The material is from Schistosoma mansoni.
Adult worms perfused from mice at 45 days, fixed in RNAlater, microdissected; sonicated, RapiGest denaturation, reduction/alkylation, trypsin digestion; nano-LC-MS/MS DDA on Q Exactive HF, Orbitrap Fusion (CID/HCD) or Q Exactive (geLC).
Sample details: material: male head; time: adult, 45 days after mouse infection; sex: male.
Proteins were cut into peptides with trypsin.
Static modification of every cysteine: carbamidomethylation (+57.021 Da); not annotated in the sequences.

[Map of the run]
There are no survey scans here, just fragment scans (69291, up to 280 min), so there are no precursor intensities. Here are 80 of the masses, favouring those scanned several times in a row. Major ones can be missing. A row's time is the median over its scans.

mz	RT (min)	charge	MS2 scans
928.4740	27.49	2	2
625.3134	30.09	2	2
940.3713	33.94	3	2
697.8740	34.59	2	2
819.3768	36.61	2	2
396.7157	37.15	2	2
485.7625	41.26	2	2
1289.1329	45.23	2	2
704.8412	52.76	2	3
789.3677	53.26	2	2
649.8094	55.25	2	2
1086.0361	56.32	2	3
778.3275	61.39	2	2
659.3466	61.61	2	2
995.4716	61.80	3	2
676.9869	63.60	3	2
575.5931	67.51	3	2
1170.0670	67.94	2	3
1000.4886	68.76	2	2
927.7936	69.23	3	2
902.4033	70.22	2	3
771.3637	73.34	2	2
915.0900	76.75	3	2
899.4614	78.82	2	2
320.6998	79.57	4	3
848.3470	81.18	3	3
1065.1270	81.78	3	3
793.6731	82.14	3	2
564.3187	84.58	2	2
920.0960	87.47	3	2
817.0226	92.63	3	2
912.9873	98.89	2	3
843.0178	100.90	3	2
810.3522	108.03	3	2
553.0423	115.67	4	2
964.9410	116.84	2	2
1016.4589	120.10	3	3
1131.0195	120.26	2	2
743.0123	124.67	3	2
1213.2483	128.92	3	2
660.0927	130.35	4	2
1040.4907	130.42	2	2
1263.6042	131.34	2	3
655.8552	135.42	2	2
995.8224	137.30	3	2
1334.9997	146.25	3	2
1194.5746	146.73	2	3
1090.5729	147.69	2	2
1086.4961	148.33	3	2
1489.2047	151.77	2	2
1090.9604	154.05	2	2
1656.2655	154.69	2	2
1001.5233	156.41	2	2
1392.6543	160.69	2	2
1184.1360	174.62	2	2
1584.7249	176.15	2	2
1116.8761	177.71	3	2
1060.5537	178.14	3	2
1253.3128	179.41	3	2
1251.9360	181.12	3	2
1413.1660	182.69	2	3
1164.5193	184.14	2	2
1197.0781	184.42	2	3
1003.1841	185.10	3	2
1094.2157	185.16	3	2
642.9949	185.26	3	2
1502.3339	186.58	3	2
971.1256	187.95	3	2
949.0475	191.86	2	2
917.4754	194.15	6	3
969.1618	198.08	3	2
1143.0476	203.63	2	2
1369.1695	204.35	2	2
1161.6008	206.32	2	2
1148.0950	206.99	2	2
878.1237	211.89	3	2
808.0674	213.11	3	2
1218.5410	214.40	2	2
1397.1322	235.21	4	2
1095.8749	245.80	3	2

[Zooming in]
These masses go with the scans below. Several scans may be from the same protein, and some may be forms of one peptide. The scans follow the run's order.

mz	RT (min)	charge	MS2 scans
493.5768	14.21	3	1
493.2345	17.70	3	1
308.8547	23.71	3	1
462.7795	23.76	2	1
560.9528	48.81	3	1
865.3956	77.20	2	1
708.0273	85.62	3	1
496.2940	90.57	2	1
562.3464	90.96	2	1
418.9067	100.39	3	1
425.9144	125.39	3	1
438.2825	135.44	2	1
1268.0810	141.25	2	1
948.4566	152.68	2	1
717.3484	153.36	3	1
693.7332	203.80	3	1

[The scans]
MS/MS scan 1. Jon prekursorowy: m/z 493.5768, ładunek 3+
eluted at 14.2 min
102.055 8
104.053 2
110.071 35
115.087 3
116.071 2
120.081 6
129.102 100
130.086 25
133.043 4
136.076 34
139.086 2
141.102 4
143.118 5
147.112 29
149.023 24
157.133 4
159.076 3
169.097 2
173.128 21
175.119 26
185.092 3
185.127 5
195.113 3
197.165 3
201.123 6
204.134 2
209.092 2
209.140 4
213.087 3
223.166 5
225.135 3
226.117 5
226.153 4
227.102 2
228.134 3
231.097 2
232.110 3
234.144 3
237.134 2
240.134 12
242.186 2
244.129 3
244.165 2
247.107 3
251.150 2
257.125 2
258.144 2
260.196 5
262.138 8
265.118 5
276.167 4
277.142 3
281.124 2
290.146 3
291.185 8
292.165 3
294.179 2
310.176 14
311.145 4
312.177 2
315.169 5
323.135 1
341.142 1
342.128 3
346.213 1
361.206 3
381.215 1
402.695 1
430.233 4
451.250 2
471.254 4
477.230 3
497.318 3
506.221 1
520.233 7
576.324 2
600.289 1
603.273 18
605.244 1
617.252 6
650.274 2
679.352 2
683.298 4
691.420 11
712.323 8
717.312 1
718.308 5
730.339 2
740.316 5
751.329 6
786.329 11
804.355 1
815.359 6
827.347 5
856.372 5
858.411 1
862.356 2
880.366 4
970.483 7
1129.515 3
Suggested sequence: KLNDKETECVDK
Estimated probability: 90%
Alternatives: none close
Peak labels:
y1: 147.112
y2: 262.138
y3: 361.206
y5: 650.274
y6: 751.329
y7: 880.366
b2: 242.186
b4: 471.254
y1-H2O: 129.102
y1-NH3: 130.086
y2-H2O: 244.129
y7-H2O: 862.356
b10-H2O^2+: 600.289
imm. E: 102.055
imm. C(cam): 133.043
Probable second peptide in the scan: GTSGYTEDR [z=2] - b2 159.076, y1 175.119, y2 290.146, y4 520.233, y5 683.298, y6 740.316, y7 827.347

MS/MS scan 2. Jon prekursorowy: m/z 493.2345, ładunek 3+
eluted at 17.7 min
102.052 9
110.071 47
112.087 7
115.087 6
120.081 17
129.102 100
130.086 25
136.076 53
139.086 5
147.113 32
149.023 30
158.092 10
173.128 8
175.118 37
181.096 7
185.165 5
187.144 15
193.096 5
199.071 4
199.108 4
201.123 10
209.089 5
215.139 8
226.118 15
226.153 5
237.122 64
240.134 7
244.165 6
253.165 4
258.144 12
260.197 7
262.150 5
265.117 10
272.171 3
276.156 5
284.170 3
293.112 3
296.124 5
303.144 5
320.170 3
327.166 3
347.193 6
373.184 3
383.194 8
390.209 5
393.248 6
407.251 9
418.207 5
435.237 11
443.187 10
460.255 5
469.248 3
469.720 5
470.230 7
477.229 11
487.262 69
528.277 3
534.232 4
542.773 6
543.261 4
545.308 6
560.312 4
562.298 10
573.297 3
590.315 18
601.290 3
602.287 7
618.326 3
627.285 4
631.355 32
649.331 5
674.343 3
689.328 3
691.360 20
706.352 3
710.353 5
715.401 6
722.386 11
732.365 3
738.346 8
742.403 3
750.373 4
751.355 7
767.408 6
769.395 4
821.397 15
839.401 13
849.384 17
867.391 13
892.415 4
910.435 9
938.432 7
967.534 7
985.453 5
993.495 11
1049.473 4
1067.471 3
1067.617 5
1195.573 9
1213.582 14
Suggested sequence: TYESLDREHAEK
Estimated probability: 99%
Alternatives: none close
Peak labels:
y1: 147.113
y2: 276.156
y3: 347.193
y6: 769.395
y9^2+: 542.773
y10: 1213.582
b2: 265.117
y1-H2O: 129.102
y1-NH3: 130.086
y2-H2O: 258.144
y7-NH3: 867.391
y10-H2O: 1195.573
a2: 237.122
imm. H: 110.071
imm. R-NH3: 112.087
imm. Y: 136.076
Probable second peptide in the scan: YRLESTKDPQSR [z=3] - y1 175.118, y2 262.150, b2 320.170, y3 390.209, y4 487.262, b4 562.298, y5 602.287, b5 649.331, b6 750.373, b8 993.495

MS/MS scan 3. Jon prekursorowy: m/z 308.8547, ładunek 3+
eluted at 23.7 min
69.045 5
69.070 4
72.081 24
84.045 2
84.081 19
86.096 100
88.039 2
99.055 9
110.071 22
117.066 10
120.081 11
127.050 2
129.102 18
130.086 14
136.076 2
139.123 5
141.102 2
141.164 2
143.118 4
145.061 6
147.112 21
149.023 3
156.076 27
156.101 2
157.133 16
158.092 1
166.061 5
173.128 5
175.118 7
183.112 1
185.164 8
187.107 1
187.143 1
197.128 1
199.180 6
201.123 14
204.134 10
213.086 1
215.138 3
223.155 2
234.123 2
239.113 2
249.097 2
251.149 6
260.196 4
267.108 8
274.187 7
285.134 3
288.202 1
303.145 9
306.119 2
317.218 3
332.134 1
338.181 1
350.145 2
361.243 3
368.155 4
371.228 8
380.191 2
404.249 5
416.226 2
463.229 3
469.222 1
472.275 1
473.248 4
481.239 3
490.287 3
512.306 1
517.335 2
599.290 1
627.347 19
Suggested sequence: AIIHETLK
Estimated probability: 99%
Alternatives: none close
Peak labels:
y1: 147.112
y2: 260.196
y3: 361.243
y4: 490.287
y5: 627.347
y1-H2O: 129.102
y1-NH3: 130.086
y4-H2O: 472.275
a2: 157.133
HET-H2O internal: 350.145
HET internal: 368.155
IHE internal: 380.191
IHET internal: 481.239
imm. E-H2O: 84.045
imm. K-NH3: 84.081
imm. L/I: 86.096
imm. H: 110.071

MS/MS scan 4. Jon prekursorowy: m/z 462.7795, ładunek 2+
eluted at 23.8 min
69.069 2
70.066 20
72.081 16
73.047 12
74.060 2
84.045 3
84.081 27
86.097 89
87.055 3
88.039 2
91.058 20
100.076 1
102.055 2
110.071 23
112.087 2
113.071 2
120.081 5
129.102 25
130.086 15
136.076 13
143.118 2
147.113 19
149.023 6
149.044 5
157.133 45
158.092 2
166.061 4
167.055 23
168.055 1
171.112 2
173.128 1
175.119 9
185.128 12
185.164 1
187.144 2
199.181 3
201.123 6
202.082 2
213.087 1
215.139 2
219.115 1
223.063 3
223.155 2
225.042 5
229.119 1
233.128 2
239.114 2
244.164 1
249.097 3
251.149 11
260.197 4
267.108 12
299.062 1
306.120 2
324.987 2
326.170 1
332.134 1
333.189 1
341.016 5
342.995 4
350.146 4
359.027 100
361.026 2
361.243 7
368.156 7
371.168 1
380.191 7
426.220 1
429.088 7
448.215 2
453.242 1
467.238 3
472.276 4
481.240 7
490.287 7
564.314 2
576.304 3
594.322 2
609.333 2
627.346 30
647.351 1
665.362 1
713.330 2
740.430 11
The same neutral mass as scan 3, at another charge and at about the same time. The peaks in common include scan 3's y1, y2, y3, y4 and y5.
Suggested sequence: AIIHETLK
Estimated probability: 99%
Alternatives: none close
Peak labels:
y1: 147.113
y2: 260.197
y3: 361.243
y4: 490.287
y5: 627.346
y6: 740.430
b2: 185.128
b5: 564.314
b6: 665.362
b6^2+: 333.189
y1-H2O: 129.102
y1-NH3: 130.086
y4-H2O: 472.276
y5-H2O: 609.333
b6-H2O: 647.351
a2: 157.133
HET-H2O internal: 350.146
HET internal: 368.156
IHE internal: 380.191
IHET internal: 481.240
imm. T: 74.060
imm. E-H2O: 84.045
imm. K-NH3: 84.081
imm. L/I: 86.097
imm. E: 102.055
imm. H: 110.071

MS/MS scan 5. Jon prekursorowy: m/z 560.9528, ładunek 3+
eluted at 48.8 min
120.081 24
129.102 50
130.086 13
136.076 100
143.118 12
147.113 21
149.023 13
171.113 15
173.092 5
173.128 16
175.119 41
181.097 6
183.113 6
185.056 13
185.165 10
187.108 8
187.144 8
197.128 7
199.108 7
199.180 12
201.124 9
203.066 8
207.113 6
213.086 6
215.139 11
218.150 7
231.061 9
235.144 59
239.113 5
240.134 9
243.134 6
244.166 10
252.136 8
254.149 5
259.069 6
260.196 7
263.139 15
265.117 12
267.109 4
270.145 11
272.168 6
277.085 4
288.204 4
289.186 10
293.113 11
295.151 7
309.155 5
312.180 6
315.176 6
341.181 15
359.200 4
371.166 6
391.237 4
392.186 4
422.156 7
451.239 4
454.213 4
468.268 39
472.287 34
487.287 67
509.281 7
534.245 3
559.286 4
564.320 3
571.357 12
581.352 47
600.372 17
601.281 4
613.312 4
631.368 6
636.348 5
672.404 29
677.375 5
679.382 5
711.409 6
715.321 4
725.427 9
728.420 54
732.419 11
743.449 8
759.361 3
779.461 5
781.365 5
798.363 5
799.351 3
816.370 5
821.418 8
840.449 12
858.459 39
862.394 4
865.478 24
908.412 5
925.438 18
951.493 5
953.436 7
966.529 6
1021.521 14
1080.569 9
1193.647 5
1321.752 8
Suggested sequence: DDEKLNTHFIGVHR
Estimated probability: 99%
Alternatives: none close
Peak labels:
y1: 175.119
y2: 312.180
y4: 468.268
y5: 581.352
y6: 728.420
y7: 865.478
y8: 966.529
y9: 1080.569
y10: 1193.647
y11: 1321.752
b2: 231.061
b5: 601.281
b6: 715.321
b7: 816.370
b8: 953.436
y2-NH3: 295.151
y4-NH3: 451.239
y5-NH3: 564.320
b7-H2O: 798.363
b7-NH3: 799.351
a2: 203.066
a8: 925.438
imm. F: 120.081

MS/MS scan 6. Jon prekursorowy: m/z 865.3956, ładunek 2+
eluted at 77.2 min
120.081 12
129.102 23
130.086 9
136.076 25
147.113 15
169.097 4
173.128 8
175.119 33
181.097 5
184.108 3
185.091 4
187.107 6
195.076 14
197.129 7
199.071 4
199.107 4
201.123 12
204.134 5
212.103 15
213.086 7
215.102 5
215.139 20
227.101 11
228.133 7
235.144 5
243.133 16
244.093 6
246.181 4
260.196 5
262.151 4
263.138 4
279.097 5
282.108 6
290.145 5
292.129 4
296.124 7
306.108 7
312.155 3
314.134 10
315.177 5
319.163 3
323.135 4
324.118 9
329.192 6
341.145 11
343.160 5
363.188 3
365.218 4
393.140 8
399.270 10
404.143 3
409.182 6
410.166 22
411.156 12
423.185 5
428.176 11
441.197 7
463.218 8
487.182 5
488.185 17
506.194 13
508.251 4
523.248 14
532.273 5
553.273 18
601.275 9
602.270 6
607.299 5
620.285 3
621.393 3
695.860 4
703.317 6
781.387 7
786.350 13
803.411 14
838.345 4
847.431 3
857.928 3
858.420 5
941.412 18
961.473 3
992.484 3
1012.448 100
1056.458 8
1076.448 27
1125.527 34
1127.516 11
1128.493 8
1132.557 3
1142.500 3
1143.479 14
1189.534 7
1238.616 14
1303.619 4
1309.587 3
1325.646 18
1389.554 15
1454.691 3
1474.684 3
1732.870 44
Suggested sequence: NPESILPEM[+15.9949]HFEDR
Estimated probability: 99%
Alternatives: none close
Peak labels:
y1: 175.119
y2: 290.145
y5: 703.317
y8: 1076.448
y9: 1189.534
b2: 212.103
b3: 341.145
b4: 428.176
y6-CH4SO: 786.350
y8-CH4SO: 1012.448
y9-CH4SO: 1125.527
y10-CH4SO: 1238.616
y11-CH4SO: 1325.646
y12-CH4SO: 1454.691
b2-NH3: 195.076
b3-H2O: 323.135
b3-NH3: 324.118
b4-H2O: 410.166
b5-H2O: 523.248
a2: 184.108
PES-H2O internal: 296.124
PES internal: 314.134
imm. F: 120.081

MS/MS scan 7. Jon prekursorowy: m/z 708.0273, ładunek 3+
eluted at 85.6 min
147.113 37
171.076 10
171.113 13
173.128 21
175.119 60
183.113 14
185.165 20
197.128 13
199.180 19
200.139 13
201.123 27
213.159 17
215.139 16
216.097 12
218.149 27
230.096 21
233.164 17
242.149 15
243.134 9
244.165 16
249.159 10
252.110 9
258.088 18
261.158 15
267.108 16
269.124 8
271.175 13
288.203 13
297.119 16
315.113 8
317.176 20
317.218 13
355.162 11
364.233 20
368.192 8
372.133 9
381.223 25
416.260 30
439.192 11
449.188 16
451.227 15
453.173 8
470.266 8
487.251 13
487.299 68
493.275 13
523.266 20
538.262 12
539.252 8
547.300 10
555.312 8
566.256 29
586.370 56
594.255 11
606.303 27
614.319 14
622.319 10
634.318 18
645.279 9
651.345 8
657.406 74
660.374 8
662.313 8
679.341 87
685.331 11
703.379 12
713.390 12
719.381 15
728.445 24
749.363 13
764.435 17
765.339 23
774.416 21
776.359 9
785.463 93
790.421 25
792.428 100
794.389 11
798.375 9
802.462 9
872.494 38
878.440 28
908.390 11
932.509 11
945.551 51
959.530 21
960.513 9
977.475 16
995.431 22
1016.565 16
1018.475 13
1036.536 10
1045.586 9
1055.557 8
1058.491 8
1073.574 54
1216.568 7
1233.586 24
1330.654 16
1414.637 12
Suggested sequence: LIHEEGLPCGGSSGAAVAGAIR
Estimated probability: 99%
Alternatives: none close
Peak labels:
y1: 175.119
y2: 288.203
y4: 416.260
y5: 487.299
y6: 586.370
y7: 657.406
y8: 728.445
y9: 785.463
y10: 872.494
y11: 959.530
y12: 1016.565
y13: 1073.574
y14: 1233.586
y15: 1330.654
b3: 364.233
b4: 493.275
b5: 622.319
b6: 679.341
b7: 792.428
y2-NH3: 271.175
y5-NH3: 470.266
y13-H2O: 1055.557
y14-NH3: 1216.568
b7-H2O: 774.416
a2: 199.180
a6: 651.345
a7: 764.435
GL internal: 171.113
SGA internal: 216.097
AAV internal: 242.149
HE internal: 267.108
PCG internal: 315.113
PCGG internal: 372.133
HEEG internal: 453.173
Probable second peptide in the scan: LSAHNPELDKNVDSLGIVAK [z=3] - y1 147.113, b2 201.123, y2 218.149, y3 317.218, b5 523.266, b7 749.363, y8 802.462, b9 977.475

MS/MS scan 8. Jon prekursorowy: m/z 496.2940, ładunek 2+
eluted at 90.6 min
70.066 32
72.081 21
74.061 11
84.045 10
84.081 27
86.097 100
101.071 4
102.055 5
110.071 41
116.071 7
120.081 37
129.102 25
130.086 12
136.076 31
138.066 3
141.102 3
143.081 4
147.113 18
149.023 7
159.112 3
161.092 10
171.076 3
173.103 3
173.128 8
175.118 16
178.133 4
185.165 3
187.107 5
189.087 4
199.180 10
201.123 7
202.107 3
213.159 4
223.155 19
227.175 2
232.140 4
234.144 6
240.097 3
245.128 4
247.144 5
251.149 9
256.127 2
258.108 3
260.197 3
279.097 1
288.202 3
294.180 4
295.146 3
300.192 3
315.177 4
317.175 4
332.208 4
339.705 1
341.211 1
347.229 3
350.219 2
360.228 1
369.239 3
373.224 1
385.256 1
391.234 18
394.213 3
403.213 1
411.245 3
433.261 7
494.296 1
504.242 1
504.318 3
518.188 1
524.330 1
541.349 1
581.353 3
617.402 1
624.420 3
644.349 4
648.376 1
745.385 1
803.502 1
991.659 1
Suggested sequence: TSSVLLPFK
Estimated probability: 99%
Alternatives: none close
Peak labels:
y1: 147.113
y2: 294.180
y3: 391.234
y4: 504.318
y5: 617.402
y7: 803.502
b2: 189.087
y1-H2O: 129.102
y1-NH3: 130.086
y3-H2O: 373.224
b2-H2O: 171.076
b3-H2O: 258.108
a1: 74.061
a2: 161.092
SV-CO internal: 159.112
VL-CO internal: 185.165
SV internal: 187.107
LL-CO internal: 199.180
VL internal: 213.159
LL internal: 227.175
PF internal: 245.128
SVL internal: 300.192
imm. P: 70.066
imm. V: 72.081
imm. K-NH3: 84.081
imm. L/I: 86.097
imm. F: 120.081

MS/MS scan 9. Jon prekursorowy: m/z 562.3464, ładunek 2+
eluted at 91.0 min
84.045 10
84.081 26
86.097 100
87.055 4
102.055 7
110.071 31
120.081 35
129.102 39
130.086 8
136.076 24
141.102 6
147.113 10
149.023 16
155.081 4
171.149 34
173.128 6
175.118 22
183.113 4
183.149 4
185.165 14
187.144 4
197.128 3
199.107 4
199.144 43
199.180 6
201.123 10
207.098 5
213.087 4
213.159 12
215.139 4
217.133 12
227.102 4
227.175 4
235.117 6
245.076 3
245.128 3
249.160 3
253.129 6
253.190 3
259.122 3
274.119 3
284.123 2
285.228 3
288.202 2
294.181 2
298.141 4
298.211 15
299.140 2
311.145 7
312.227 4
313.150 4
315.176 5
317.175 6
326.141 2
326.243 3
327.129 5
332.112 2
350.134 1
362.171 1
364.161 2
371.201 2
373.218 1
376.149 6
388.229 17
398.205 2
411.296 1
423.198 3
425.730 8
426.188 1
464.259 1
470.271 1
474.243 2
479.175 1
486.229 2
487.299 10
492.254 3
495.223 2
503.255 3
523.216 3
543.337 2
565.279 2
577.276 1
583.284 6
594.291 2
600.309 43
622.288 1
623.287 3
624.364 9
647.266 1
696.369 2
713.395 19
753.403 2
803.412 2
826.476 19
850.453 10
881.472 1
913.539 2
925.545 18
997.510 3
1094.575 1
Suggested sequence: VVVILPDNVR
Estimated probability: 99%
Alternatives: none close
Peak labels:
y1: 175.118
y3: 388.229
y4: 503.255
y5: 600.309
y6: 713.395
y7: 826.476
y8: 925.545
b2: 199.144
b3: 298.211
b4: 411.296
y3-NH3: 371.201
y4-NH3: 486.229
y5-NH3: 583.284
y6-NH3: 696.369
a2: 171.149
VI-CO internal: 185.165
IL-CO internal: 199.180
PD internal: 213.087
VI internal: 213.159
IL internal: 227.175
VVI internal: 312.227
VIL internal: 326.243
PDN internal: 327.129
imm. L/I: 86.097
imm. N: 87.055

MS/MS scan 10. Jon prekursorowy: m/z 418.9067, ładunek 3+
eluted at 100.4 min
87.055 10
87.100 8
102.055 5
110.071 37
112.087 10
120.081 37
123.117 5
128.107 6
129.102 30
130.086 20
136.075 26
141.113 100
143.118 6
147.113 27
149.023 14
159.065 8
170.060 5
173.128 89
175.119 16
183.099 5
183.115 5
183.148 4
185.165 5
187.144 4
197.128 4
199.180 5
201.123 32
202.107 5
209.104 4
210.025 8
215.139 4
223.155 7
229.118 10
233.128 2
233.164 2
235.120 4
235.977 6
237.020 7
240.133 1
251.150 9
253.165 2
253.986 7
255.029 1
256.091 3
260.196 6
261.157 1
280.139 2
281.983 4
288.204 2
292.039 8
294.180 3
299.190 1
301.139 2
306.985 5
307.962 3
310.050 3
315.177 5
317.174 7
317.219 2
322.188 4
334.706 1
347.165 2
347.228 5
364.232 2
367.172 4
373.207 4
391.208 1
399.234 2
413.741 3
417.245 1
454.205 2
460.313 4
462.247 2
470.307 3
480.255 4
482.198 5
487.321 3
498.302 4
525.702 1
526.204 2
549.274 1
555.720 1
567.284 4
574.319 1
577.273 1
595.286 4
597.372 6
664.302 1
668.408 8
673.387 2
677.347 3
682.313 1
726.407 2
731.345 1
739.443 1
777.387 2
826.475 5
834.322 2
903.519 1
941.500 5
Suggested sequence: TFSHRKHTIK
Estimated probability: 40%
Alternatives: none close
Peak labels:
y1: 147.113
y2: 260.196
y4: 498.302
y1-H2O: 129.102
y1-NH3: 130.086
imm. H: 110.071
imm. R-NH3: 112.087
imm. F: 120.081

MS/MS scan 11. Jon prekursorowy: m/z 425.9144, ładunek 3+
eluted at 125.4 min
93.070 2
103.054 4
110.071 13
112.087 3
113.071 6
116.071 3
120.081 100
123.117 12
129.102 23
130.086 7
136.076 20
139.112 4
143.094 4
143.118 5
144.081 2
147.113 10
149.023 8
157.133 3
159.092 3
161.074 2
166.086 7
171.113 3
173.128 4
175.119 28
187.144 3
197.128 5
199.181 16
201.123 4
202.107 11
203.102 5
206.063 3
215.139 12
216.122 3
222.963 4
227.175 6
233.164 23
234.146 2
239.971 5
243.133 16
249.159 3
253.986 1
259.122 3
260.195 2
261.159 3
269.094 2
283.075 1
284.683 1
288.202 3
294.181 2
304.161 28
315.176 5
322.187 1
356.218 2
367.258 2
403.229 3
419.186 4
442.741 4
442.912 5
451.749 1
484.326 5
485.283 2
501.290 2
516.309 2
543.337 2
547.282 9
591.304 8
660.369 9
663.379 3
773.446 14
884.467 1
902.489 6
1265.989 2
Suggested sequence: FILELLKDER
Estimated probability: 99%
Alternatives: none close
Peak labels:
y1: 175.119
y2: 304.161
y3: 419.186
y4: 547.282
y5: 660.369
y6: 773.446
y7: 902.489
y7^2+: 451.749
b2: 261.159
y7-H2O^2+: 442.741
a2: 233.164
IL-CO internal: 199.181
LE-CO internal: 215.139
IL internal: 227.175
LE internal: 243.133
ILE internal: 356.218
imm. R-NH3: 112.087
imm. F: 120.081

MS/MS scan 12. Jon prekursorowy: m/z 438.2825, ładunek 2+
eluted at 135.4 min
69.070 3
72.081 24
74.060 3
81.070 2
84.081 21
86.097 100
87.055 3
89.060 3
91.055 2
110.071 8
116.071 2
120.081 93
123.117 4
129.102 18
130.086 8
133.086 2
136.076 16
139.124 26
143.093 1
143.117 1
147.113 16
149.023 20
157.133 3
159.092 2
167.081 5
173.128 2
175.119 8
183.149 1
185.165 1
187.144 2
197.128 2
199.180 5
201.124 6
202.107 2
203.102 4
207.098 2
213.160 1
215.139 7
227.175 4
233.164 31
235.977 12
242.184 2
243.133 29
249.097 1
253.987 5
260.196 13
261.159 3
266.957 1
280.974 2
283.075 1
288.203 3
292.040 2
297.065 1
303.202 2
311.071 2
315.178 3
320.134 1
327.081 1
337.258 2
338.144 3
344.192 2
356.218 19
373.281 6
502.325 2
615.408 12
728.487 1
Compared with scan 11, this peptide measures about 400.17 Da lighter. The peaks in common include scan 11's b2. Moved by the same mass: that scan's y4 to 147.113 (y1 here), y5 to 260.196 (y2 here), y6 to 373.281 (y3 here), y7 to 502.325 (y4 here).
Suggested sequence: FILELLK
Estimated probability: 95%
Alternatives: none close
Peak labels:
y1: 147.113
y2: 260.196
y3: 373.281
y4: 502.325
y5: 615.408
y6: 728.487
b2: 261.159
y1-H2O: 129.102
y1-NH3: 130.086
y2-H2O: 242.184
a2: 233.164
IL-CO internal: 199.180
LE-CO internal: 215.139
IL internal: 227.175
LE internal: 243.133
ILE internal: 356.218
imm. K-NH3: 84.081
imm. L/I: 86.097
imm. F: 120.081

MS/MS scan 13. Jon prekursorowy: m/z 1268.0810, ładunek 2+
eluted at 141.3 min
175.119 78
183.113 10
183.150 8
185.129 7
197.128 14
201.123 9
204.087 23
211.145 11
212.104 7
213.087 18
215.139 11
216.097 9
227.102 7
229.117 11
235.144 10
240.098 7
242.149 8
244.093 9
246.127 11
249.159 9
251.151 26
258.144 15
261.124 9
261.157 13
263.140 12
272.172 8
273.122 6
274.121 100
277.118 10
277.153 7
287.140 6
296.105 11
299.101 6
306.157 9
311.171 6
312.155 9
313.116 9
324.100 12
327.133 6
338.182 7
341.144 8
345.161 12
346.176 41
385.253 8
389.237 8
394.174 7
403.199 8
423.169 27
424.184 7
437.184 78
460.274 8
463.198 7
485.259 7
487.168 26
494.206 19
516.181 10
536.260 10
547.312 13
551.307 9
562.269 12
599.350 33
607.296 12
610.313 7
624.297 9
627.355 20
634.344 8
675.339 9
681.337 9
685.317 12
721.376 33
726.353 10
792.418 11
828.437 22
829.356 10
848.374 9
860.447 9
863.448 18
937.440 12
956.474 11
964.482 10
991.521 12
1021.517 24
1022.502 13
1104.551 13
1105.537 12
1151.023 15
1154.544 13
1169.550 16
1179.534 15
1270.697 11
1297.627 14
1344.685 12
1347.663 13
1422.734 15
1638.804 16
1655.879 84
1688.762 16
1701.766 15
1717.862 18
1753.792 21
Suggested sequence: unidentified

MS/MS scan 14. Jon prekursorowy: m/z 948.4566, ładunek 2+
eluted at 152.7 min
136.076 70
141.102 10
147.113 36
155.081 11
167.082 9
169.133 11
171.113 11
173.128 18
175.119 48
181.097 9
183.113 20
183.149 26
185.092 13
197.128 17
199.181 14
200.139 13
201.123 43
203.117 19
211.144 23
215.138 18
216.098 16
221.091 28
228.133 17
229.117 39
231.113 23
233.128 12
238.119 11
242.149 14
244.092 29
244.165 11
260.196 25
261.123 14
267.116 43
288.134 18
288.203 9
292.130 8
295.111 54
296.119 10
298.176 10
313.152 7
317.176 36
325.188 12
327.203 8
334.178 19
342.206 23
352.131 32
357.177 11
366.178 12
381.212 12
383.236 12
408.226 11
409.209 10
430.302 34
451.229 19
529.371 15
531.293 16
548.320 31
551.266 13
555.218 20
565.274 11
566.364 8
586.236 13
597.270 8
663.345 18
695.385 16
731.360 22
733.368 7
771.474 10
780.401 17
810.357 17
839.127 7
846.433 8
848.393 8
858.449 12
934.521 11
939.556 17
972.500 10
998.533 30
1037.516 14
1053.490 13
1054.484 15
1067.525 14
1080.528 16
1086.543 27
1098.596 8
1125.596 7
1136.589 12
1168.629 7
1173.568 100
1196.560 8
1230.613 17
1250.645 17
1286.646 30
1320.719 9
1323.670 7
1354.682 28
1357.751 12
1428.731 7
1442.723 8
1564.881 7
Suggested sequence: unidentified

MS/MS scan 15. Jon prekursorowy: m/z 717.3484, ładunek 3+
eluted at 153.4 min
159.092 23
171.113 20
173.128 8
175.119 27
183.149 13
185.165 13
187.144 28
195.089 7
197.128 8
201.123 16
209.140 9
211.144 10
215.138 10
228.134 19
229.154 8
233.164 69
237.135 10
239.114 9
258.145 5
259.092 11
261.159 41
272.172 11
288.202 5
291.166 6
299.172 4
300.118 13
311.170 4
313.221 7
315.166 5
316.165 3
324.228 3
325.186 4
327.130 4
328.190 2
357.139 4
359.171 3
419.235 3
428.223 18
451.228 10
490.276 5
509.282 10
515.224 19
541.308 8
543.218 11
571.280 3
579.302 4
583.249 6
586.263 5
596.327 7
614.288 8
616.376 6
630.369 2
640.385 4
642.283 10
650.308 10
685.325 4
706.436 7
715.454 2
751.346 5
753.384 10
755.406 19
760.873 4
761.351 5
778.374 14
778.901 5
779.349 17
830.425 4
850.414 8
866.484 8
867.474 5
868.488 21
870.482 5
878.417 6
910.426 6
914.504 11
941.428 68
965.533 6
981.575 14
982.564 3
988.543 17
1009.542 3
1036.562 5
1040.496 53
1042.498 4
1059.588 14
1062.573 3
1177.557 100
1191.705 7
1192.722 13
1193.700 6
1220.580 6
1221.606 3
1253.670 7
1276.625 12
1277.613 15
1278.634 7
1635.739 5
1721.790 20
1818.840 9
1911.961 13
Suggested sequence: LFAPSDGWVHVYQCAFPR
Estimated probability: 99%
Alternatives: none close
Peak labels:
y1: 175.119
y2: 272.172
y4: 490.276
y5: 650.308
y6: 778.374
y7: 941.428
y8: 1040.496
y9: 1177.557
y10: 1276.625
y14: 1721.790
y15: 1818.840
b2: 261.159
a2: 233.164
VH-CO internal: 209.140
VH internal: 237.135
PSD internal: 300.118
FAP internal: 316.165
PSDG internal: 357.139
PSDGW internal: 543.218
imm. W: 159.092
Probable second peptide in the scan: GIGISADQTNPLLIDVLHGSK [z=3] - b2 171.113, b3 228.134, y3 291.166, y4 428.223, y5 541.308, y7 755.406, y8 868.488, y9 981.575, y11 1191.705

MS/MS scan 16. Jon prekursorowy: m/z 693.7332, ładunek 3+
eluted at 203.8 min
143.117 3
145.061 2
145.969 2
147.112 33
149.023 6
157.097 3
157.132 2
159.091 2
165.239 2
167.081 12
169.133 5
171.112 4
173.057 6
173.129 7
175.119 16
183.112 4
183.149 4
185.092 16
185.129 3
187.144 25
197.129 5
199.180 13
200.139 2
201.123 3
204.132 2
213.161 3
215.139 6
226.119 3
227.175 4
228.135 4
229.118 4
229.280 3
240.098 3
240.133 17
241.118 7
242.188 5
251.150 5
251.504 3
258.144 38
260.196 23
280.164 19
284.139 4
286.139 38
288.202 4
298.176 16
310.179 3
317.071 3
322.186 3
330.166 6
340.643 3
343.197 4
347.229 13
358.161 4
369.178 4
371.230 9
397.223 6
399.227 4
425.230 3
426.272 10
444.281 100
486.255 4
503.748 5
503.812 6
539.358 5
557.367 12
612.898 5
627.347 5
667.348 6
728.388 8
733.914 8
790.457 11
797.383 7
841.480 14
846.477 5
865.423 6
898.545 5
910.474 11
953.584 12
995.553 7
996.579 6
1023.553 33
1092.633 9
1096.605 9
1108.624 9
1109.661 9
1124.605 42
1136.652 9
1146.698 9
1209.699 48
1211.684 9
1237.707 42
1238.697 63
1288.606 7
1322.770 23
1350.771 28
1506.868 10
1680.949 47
Suggested sequence: N[+0.9840]GILTLDELRPWLLPSLK
Estimated probability: 98%
Alternatives: none close
Peak labels:
y1: 147.112
y2: 260.196
y3: 347.229
y4: 444.281
y5: 557.367
y8: 953.584
y9: 1109.661
y12^2+: 733.914
y13^2+: 790.457
y14: 1680.949
b2: 173.057
b3: 286.139
b4: 399.227
b7: 728.388
y2-H2O: 242.188
y4-H2O: 426.272
y5-H2O: 539.358
a2: 145.061
a3: 258.144
a4: 371.230
LPS-H2O internal: 280.164
LPS internal: 298.176
TLD internal: 330.166
LDE internal: 358.161
PWL internal: 397.223
imm. W: 159.091

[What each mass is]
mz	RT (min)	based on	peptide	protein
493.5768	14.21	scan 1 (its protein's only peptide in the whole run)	KLNDKETECVDK	Mitochondrial import inner membrane translocase subunit (G4VLK9) (rests on one peptide)
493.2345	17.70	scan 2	TYESLDREHAEK	Reticulocalbin-3 (A0A3Q0KJY8)
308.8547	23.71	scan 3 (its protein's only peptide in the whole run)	AIIHETLK	Tetraspanin (A0A3Q0KGQ8) (rests on one peptide)
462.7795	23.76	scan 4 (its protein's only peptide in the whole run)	AIIHETLK	Tetraspanin (A0A3Q0KGQ8) (rests on one peptide)
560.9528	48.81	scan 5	DDEKLNTHFIGVHR	Reticulocalbin-3 (A0A3Q0KJY8)
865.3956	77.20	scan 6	NPESILPEM[+15.9949]HFEDR	Reticulocalbin-3 (A0A3Q0KJY8)
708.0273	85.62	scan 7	LIHEEGLPCGGSSGAAVAGAIR	cystathionine beta-synthase (G4LXX5)
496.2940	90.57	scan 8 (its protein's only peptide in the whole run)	TSSVLLPFK	Protein YIPF (A0A3Q0KDM4) (rests on one peptide)
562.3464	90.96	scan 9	VVVILPDNVR	cystathionine beta-synthase (G4LXX5)
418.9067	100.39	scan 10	TFSHRKHTIK (only a guess)	-
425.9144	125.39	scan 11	FILELLKDER	Reticulocalbin-3 (A0A3Q0KJY8)
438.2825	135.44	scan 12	FILELLK	Reticulocalbin-3 (A0A3Q0KJY8)
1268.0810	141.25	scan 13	unassigned	-
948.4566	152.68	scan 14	unassigned	-
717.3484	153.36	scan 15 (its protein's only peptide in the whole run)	LFAPSDGWVHVYQCAFPR	Tar DNA-binding protein, putative (G4LY23) (rests on one peptide)
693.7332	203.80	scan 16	N[+0.9840]GILTLDELRPWLLPSLK	Reticulocalbin-3 (A0A3Q0KJY8)

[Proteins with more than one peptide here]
- Scans 2, 5, 6, 11, 12 and 16: 6 peptides of Reticulocalbin-3 (A0A3Q0KJY8). These scans cover residues 16-43, 71-82, 123-132 and 214-231 of its 281 residues.
- Scans 7 and 9: 2 peptides of cystathionine beta-synthase (G4LXX5). These scans cover residues 303-324 and 337-346 of its 504 residues.